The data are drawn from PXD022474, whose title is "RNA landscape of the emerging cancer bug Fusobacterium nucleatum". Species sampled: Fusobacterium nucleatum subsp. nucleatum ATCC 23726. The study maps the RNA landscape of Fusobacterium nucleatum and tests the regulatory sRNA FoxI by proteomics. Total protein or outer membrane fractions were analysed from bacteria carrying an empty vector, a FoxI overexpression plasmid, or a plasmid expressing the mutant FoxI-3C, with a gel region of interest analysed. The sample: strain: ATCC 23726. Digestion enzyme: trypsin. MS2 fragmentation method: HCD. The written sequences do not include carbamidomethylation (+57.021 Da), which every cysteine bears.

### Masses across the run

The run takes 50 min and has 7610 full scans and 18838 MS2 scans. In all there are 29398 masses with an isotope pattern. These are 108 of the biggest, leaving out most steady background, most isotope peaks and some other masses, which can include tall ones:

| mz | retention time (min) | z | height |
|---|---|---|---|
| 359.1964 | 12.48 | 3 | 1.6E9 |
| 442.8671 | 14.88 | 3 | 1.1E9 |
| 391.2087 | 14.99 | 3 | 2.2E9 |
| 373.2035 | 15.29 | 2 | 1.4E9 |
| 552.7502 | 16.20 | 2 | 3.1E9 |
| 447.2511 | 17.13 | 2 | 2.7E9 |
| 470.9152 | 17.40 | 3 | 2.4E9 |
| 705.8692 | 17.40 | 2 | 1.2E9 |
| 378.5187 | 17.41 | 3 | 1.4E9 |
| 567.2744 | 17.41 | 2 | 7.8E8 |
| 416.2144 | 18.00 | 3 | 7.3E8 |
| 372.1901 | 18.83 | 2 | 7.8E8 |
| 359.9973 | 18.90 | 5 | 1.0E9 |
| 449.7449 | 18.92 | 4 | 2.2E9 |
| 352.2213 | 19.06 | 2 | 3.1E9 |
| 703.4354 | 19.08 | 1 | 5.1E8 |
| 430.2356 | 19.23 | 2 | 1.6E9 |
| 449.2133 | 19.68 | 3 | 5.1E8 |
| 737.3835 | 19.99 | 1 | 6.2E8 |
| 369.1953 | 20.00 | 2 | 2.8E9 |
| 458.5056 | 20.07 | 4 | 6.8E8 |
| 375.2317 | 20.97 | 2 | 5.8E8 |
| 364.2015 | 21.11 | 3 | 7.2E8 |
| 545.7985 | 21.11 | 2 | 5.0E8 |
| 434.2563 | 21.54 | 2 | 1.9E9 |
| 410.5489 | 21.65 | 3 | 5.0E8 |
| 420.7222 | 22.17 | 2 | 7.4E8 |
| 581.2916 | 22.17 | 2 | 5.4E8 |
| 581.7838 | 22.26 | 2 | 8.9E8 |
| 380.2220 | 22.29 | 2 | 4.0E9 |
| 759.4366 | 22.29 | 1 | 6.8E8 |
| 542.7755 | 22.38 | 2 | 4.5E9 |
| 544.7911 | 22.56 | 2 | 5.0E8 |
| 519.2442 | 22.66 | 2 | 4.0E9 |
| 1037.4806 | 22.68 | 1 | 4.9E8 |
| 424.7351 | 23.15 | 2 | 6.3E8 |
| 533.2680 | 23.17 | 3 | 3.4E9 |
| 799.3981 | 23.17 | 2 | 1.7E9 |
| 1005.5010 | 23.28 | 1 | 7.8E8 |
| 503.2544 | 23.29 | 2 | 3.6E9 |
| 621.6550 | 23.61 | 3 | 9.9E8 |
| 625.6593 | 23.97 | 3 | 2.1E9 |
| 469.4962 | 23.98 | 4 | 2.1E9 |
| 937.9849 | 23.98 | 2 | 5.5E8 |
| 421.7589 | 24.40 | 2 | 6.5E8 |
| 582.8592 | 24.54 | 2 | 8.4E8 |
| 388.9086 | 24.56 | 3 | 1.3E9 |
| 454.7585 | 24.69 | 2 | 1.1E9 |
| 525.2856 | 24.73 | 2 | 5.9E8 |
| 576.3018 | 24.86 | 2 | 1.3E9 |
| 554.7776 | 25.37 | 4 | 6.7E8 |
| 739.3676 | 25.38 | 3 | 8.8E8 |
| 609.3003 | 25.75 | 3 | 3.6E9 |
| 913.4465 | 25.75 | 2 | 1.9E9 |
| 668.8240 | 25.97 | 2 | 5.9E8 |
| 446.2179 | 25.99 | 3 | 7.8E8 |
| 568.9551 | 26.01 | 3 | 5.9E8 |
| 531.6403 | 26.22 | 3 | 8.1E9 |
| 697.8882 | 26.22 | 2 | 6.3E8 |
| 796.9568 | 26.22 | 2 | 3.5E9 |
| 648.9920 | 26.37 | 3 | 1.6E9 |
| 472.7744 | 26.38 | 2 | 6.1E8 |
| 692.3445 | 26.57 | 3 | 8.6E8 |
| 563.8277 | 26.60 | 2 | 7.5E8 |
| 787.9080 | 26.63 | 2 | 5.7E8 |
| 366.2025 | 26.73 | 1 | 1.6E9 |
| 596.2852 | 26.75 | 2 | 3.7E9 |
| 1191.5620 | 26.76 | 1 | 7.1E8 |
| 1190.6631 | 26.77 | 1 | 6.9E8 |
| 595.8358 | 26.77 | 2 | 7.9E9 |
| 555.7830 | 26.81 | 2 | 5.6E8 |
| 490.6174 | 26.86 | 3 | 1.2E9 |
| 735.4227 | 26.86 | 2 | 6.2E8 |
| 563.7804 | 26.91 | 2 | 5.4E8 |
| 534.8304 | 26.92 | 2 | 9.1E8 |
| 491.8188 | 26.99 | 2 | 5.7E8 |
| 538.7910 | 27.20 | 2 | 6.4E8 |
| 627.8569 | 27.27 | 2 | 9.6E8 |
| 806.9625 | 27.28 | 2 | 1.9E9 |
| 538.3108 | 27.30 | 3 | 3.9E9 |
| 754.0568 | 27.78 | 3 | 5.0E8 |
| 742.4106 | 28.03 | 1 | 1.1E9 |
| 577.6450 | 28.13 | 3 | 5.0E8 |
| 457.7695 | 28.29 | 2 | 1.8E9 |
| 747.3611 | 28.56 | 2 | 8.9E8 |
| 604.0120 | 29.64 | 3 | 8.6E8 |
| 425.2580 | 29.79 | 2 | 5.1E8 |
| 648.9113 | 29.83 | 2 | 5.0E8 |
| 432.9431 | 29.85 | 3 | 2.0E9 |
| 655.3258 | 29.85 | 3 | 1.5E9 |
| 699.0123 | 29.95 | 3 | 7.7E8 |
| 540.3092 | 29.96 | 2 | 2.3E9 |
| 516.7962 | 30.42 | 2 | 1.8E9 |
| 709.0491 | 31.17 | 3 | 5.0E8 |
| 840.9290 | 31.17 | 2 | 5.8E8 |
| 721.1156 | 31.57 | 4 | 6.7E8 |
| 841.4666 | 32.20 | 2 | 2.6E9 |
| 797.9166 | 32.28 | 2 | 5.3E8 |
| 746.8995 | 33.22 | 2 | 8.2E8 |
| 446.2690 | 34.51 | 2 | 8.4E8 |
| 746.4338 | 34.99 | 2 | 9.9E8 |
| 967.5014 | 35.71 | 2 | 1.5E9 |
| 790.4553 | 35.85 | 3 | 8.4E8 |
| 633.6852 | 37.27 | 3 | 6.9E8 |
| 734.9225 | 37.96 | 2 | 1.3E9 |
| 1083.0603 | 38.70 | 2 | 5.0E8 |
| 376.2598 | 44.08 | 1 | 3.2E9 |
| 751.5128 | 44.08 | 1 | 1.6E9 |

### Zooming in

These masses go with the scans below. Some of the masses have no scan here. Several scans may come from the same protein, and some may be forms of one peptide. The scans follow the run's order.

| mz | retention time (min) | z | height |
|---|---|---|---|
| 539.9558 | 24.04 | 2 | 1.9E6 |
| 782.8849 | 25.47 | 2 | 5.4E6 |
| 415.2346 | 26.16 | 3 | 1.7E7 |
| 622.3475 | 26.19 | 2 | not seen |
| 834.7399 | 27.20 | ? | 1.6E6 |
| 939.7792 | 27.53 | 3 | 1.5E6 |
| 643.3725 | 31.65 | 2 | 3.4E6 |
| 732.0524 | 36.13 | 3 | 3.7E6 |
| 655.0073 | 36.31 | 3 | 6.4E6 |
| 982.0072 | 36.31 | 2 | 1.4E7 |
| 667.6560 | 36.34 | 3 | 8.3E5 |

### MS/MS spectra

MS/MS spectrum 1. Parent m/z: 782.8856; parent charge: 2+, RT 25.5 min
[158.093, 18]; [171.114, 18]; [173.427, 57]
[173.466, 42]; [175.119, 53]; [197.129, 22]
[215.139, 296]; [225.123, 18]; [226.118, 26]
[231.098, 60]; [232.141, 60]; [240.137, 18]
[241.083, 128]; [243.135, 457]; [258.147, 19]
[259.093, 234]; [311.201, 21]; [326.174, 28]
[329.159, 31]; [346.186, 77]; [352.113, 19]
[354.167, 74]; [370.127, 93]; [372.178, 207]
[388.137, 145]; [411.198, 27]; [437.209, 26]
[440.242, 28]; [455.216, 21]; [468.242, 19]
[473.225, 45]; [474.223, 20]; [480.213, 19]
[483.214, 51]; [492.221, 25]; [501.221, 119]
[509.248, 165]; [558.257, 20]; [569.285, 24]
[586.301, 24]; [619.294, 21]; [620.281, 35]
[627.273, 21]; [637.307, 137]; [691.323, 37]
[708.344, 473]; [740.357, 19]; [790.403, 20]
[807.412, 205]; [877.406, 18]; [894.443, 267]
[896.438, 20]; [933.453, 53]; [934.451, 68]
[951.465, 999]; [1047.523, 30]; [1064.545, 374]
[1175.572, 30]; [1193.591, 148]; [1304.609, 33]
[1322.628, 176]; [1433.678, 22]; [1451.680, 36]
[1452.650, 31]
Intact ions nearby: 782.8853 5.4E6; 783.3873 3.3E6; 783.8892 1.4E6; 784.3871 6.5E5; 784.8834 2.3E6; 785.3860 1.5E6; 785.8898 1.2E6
Peak assignments:
175.119	y1 +R
232.141	y2 +G
346.186	y3 +N
509.248	y4 +Y
637.307	y5 +Q
708.344	y6 +A
807.412	y7 +V
894.443	y8 +S
951.465	y9 +G
1064.545	y10 +L
1193.591	y11 +E
1322.628	y12 +E
1451.680	y13 +E
243.135	b2 +IE
372.178	b3 +E
501.221	b4 +E
158.093	y1-NH3
329.159	y3-NH3
492.221	y4-NH3
620.281	y5-NH3
691.323	y6-NH3
933.453	y9-H2O
1047.523	y10-NH3
1433.678	y13-H2O
225.123	b2-H2O
354.167	b3-H2O
483.214	b4-H2O
215.139	a2
473.225	a4
171.114	LG internal
231.098	EE-CO internal
240.137	LGS-H2O internal
241.083	EE-H2O internal
258.147	LGS internal
259.093	EE internal
370.127	EEE-H2O internal
388.137	EEE internal
Best candidate: IEEELGSVAQYNGR
Confidence: 99%

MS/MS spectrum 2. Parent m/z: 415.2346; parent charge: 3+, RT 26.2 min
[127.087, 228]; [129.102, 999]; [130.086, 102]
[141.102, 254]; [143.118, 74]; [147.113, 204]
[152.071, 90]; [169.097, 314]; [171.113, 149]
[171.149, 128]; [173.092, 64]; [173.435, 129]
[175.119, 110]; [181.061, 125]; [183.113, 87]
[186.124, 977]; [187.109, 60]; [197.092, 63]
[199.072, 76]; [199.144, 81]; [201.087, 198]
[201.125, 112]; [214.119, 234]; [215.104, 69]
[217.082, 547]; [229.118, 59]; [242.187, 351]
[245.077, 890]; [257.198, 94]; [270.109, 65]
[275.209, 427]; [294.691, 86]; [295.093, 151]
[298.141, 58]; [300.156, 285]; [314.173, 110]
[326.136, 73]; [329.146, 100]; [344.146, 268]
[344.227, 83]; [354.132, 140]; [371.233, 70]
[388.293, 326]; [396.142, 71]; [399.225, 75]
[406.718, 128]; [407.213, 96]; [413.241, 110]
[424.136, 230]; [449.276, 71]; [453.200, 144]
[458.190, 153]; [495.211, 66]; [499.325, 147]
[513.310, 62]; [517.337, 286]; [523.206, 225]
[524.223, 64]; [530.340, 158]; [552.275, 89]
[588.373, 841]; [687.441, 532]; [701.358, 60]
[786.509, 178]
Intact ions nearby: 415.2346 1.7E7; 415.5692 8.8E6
Peak assignments:
147.113	y1 +K
275.209	y2 +K
388.293	y3 +L
517.337	y4 +E
588.373	y5 +A
294.691	y5^2+
687.441	y6 +V
344.227	y6^2+
786.509	y7 +V
214.119	b2 +NV
329.146	b3 +D
458.190	b4 +E
129.102	y1-H2O
130.086	y1-NH3
257.198	y2-H2O
499.325	y4-H2O
449.276	y8-H2O^2+
197.092	b2-NH3
186.124	a2
300.156	VAE internal
314.173	AEL internal
326.136	VDE-H2O internal
344.146	VDE internal
371.233	ELK internal
399.225	EVVA internal
413.241	VAEL internal
Best candidate: NVDEVVAELKK
Confidence: 99%

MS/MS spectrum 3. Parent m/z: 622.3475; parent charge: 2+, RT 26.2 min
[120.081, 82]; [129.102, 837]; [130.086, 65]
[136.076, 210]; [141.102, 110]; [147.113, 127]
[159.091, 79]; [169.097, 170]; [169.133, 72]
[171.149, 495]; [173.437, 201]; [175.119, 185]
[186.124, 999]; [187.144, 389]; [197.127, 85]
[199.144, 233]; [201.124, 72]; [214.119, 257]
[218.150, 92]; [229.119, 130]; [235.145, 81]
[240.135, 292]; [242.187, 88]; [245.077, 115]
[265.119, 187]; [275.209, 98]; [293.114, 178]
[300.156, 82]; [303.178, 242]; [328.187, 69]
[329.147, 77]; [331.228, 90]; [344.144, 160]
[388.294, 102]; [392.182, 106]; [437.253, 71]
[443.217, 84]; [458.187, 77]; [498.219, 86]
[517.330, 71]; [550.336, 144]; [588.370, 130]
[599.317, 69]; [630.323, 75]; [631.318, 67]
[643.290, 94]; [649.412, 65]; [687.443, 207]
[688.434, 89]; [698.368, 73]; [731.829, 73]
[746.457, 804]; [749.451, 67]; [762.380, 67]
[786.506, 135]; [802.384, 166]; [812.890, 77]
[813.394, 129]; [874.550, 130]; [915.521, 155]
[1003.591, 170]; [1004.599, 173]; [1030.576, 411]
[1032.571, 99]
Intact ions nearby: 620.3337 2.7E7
The same neutral mass as scan 2, at another charge and at about the same time. Shared peaks include that scan's b4, y1, y2, y3, y4, y5, y6 and y7.
Peak assignments:
147.113	y1 +K
275.209	y2 +K
388.294	y3 +L
517.330	y4 +E
588.370	y5 +A
687.443	y6 +V
786.506	y7 +V
1030.576	y9 +DE
214.119	b2 +NV
329.147	b3 +D
458.187	b4 +E
129.102	y1-H2O
130.086	y1-NH3
186.124	a2
300.156	VAE internal
328.187	EVV internal
344.144	VDE internal
443.217	VDEV internal
Best candidate: NVDEVVAELKK
Confidence: 99%

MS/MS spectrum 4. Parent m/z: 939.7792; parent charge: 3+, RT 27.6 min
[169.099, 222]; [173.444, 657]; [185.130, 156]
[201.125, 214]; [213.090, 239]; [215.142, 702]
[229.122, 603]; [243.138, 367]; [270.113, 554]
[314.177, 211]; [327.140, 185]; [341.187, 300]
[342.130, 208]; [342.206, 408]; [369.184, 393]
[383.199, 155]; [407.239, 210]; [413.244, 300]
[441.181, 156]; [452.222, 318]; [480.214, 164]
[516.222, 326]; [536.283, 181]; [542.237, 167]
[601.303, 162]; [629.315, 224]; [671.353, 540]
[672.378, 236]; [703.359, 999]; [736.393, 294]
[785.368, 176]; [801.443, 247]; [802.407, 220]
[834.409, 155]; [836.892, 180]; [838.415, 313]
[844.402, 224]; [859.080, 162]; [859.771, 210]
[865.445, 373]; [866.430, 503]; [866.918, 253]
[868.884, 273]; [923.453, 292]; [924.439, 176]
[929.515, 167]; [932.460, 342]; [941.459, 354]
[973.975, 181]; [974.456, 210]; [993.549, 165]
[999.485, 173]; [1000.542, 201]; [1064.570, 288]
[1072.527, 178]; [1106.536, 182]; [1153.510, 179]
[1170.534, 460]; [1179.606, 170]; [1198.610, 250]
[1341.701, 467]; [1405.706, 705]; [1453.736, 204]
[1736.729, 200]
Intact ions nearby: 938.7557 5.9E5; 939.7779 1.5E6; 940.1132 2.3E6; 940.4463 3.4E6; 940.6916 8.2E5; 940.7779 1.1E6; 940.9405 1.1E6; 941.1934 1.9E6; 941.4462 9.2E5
Peak assignments:
407.239	y3 +M[Oxidation]IK
536.283	y4 +E
736.393	y6 +SI
865.445	y7 +E
993.549	y8 +K
1064.570	y9 +A
1179.606	y10 +D
1405.706	y12 +PE
703.359	y12^2+
866.430	y16^2+
923.453	y17^2+ +N
973.975	y18^2+ +T
859.080	y24^3+
243.138	b2 +LE
801.443	y7-CH4SO
1341.701	y12-CH4SO
671.353	y12-CH4SO^2+
1736.729	b17-NH3
215.142	a2
270.113	PDG internal
369.184	PDGV internal
516.222	PDGVM[Oxidation] internal
Best candidate: LEPDGVM[Oxidation]LTNGPGDPEDAKESIEM[Oxidation]IK
Confidence: 90%

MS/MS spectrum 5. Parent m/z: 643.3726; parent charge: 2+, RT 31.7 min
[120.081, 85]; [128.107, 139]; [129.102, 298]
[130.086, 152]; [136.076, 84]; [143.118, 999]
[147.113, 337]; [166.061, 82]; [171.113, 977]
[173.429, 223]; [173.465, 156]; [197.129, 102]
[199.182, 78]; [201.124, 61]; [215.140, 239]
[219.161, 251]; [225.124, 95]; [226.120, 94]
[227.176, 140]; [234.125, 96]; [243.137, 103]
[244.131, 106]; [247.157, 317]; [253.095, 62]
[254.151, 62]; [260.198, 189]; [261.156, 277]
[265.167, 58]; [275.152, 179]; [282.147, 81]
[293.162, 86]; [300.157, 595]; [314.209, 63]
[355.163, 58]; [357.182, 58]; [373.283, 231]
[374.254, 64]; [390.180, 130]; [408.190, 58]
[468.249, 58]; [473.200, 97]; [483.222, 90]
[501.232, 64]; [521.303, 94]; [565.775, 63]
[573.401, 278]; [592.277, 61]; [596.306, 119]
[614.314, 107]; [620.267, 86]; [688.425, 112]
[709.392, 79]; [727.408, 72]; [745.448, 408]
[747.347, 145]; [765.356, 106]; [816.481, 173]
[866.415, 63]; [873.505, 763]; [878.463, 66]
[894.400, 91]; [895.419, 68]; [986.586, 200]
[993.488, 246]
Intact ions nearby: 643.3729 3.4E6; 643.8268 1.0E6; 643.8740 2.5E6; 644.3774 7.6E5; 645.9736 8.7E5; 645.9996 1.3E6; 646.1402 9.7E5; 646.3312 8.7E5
Peak assignments:
147.113	y1 +K
260.198	y2 +I
373.283	y3 +L
573.401	y5 +SI
688.425	y6 +N[Deamidated]
745.448	y7 +G
816.481	y8 +A
873.505	y9 +G
986.586	y10 +L
171.113	b2 +GI
300.157	b3 +E
129.102	y1-H2O
130.086	y1-NH3
282.147	b3-H2O
143.118	a2
199.182	IL-CO internal
201.124	SI internal
227.176	IL internal
314.209	SIL internal
Best candidate: GIELGAGN[Deamidated]SILIK
Confidence: 99%

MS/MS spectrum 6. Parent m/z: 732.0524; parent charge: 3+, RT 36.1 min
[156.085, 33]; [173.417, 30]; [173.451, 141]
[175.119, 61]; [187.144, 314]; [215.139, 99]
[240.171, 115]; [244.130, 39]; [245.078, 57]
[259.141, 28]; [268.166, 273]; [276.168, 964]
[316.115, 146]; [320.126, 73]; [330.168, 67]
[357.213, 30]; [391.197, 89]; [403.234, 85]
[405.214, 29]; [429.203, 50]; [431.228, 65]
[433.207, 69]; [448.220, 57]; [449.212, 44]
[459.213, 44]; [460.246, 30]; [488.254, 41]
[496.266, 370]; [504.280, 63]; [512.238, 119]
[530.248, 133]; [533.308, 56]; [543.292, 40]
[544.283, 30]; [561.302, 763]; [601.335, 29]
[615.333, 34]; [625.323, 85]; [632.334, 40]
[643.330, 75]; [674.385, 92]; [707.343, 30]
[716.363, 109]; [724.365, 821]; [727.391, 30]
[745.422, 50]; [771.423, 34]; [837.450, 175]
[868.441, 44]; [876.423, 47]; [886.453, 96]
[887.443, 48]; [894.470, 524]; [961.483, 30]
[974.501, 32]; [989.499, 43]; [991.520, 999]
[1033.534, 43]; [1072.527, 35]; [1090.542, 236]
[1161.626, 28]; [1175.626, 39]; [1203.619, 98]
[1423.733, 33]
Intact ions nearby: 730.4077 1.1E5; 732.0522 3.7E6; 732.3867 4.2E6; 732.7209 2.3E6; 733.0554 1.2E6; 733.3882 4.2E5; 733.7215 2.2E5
Peak assignments:
175.119	y1 +R
276.168	y2 +T
391.197	y3 +D
504.280	y4 +I
561.302	y5 +G
724.365	y6 +Y
837.450	y7 +I
894.470	y8 +G
991.520	y9 +P
496.266	y9^2+
1161.626	y11 +GI
1423.733	y13 +DF
215.139	b2 +TL
330.168	b3 +D
459.213	b4 +E
530.248	b5 +A
643.330	b6 +L
771.423	b7 +K
886.453	b8 +D
1033.534	b9 +F
1090.542	b10 +G
1203.619	b11 +I
259.141	y2-NH3
244.130	y4-NH3^2+
543.292	y5-H2O
544.283	y5-NH3
707.343	y6-NH3
974.501	y9-NH3
512.238	b5-H2O
625.323	b6-H2O
868.441	b8-H2O
1072.527	b10-H2O
727.391	b14-NH3^2+
187.144	a2
615.333	a6
245.078	DE internal
268.166	GIP internal
316.115	DEA internal
320.126	DFG internal
357.213	LKD internal
429.203	LDEA internal
431.228	PGIY internal
433.207	DFGI internal
448.220	KDFG internal
488.254	PGIYG internal
601.335	PGIYGI internal
Best candidate: TLDEALKDFGIPGIYGIDTR
Confidence: 99%

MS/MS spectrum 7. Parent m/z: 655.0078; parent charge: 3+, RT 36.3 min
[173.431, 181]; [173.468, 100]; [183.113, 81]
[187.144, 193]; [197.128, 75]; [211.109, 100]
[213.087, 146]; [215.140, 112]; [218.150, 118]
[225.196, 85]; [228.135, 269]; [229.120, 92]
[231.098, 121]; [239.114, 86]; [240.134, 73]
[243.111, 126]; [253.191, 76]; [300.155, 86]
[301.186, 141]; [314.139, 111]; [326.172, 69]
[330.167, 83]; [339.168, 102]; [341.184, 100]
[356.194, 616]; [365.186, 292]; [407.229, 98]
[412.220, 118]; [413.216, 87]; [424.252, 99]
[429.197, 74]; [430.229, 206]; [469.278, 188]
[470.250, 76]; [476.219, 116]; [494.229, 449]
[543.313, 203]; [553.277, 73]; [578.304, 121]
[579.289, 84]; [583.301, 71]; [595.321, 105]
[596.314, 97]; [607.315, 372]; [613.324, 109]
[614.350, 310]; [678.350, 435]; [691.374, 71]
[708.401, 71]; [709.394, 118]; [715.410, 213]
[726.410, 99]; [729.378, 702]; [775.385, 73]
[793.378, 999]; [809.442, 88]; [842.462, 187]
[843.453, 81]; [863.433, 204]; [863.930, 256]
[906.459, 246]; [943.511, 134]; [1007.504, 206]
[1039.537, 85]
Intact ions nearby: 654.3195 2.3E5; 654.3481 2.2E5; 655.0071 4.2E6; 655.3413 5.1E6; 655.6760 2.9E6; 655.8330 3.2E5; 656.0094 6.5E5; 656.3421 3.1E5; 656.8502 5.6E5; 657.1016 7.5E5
Peak assignments:
218.150	y2 +AK
365.186	y3 +M[Oxidation]
494.229	y4 +E
607.315	y5 +I
678.350	y6 +A
793.378	y7 +D
906.459	y8 +L
1007.504	y9 +T
228.135	b2 +LN
356.194	b3 +Q
469.278	b4 +I
726.410	b7 +GSL
301.186	y3-CH4SO
430.229	y4-CH4SO
476.219	y4-H2O
543.313	y5-CH4SO
614.350	y6-CH4SO
729.378	y7-CH4SO
842.462	y8-CH4SO
943.511	y9-CH4SO
211.109	b2-NH3
339.168	b3-NH3
595.321	b6-H2O
708.401	b7-H2O
709.394	b7-NH3
1039.537	b10-H2O
187.144	LT-CO internal
197.128	LT-H2O internal
213.087	TE-H2O internal
215.140	LT internal
229.120	LD internal
231.098	TE internal
243.111	NQ internal
300.155	LDA internal
330.167	TLD internal
413.216	NQIG internal
429.197	DAIE internal
Best candidate: LNQIGSLTETLDAIEM[Oxidation]AK
Confidence: 99%

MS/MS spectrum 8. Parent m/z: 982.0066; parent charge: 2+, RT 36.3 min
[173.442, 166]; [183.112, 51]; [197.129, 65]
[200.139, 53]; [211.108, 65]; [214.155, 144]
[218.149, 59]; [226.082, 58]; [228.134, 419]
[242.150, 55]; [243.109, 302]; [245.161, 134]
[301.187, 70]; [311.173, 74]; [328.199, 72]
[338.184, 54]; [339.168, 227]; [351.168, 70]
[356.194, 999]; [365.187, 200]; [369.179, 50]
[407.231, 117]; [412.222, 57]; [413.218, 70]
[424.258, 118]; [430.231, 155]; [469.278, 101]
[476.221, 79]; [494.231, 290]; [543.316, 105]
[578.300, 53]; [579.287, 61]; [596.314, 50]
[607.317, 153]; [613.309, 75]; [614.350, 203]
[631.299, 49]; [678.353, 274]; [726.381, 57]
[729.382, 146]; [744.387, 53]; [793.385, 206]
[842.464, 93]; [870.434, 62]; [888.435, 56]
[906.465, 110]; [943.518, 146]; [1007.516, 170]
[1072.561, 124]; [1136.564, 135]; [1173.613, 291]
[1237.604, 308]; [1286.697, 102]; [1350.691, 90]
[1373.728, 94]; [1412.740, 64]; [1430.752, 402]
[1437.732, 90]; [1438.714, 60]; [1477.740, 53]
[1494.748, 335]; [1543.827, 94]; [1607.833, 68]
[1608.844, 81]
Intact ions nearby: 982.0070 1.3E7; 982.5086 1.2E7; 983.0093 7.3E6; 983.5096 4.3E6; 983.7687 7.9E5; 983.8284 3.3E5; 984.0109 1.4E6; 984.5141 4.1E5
The same neutral mass as scan 7, in a different charge state and at about the same time. The peaks in common include that scan's y2, y3, y4, y5, y6, y7, y8 and y9.
Peak assignments:
218.149	y2 +AK
365.187	y3 +M[Oxidation]
494.231	y4 +E
607.317	y5 +I
678.353	y6 +A
793.385	y7 +D
906.465	y8 +L
1007.516	y9 +T
1136.564	y10 +E
1237.604	y11 +T
1350.691	y12 +L
1437.732	y13 +S
1494.748	y14 +G
1607.833	y15 +I
228.134	b2 +LN
356.194	b3 +Q
469.278	b4 +I
301.187	y3-CH4SO
430.231	y4-CH4SO
476.221	y4-H2O
543.316	y5-CH4SO
614.350	y6-CH4SO
729.382	y7-CH4SO
842.464	y8-CH4SO
943.518	y9-CH4SO
1072.561	y10-CH4SO
1173.613	y11-CH4SO
1286.697	y12-CH4SO
1373.728	y13-CH4SO
1430.752	y14-CH4SO
1477.740	y14-NH3
1543.827	y15-CH4SO
211.108	b2-NH3
338.184	b3-H2O
339.168	b3-NH3
596.314	b6-NH3
200.139	a2
328.199	a3
214.155	QI-CO internal
242.150	QI internal
243.109	NQ internal
413.218	NQIG internal
1608.844	y15 iso1
Best candidate: LNQIGSLTETLDAIEM[Oxidation]AK
Confidence: 99%

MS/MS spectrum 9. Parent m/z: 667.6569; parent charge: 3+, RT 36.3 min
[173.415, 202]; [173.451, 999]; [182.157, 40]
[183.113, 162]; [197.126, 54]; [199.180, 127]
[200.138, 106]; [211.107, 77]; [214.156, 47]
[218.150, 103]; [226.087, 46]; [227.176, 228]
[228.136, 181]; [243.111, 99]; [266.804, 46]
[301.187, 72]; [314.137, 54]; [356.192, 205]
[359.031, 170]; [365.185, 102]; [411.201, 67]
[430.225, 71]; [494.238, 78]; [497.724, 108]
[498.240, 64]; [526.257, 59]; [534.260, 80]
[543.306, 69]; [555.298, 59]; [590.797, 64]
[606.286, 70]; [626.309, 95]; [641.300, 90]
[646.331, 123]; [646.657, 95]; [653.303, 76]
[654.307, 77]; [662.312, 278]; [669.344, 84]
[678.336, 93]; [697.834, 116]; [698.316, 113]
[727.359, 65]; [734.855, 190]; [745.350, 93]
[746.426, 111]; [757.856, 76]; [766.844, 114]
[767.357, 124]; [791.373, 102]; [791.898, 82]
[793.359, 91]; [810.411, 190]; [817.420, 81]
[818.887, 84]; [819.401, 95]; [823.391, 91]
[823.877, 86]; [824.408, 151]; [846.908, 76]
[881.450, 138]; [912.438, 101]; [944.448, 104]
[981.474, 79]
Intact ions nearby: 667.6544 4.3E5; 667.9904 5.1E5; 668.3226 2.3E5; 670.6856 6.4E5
Peak assignments:
218.150	y2 +AK
365.185	y3 +M[Oxidation]
678.336	y6 +AIE
766.844	y14^2+
823.391	y15^2+ +I
944.448	y17^2+ +NQ
228.136	b2 +LN
356.192	b3 +Q
301.187	y3-CH4SO
912.438	y17-CH4SO^2+
211.107	b2-NH3
200.138	a2
Best candidate: LNQIGSLTETLDAIEM[Oxidation]AK with a calcium ion in place of two protons (+37.947 Da) (unlocalised)
Confidence: 40%

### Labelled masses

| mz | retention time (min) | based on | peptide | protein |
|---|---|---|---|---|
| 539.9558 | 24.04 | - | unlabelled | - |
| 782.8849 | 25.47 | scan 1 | IEEELGSVAQYNGR | eno |
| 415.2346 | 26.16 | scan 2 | NVDEVVAELKK | carA |
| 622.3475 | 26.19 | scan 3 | NVDEVVAELKK | carA |
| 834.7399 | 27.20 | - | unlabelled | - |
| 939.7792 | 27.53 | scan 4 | LEPDGVM[Oxidation]LTNGPGDPEDAKESIEM[Oxidation]IK | carA |
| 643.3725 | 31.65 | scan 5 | GIELGAGN[Deamidated]SILIK | eno |
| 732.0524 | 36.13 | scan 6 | TLDEALKDFGIPGIYGIDTR | carA |
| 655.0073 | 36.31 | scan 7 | LNQIGSLTETLDAIEM[Oxidation]AK | eno |
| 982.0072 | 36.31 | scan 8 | LNQIGSLTETLDAIEM[Oxidation]AK | eno |
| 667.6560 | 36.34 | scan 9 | LNQIGSLTETLDAIEM[Oxidation]AK, carrying a calcium ion in place of two protons (+37.947 Da) at an undetermined site (only a guess) | eno, if the peptide is right |

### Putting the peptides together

- Scans 1, 5, 7 and 8: 3 peptides of Enolase (eno, Q8RI55). These scans cover residues 331-361 and 413-426 of its 434 residues. Scan 9 may belong here too.
- Scans 2, 3, 4 and 6: 3 peptides of Carbamoyl phosphate synthase small chain (carA, Q8RG87). These scans cover residues 96-115, 137-147 and 210-235 of its 358 residues.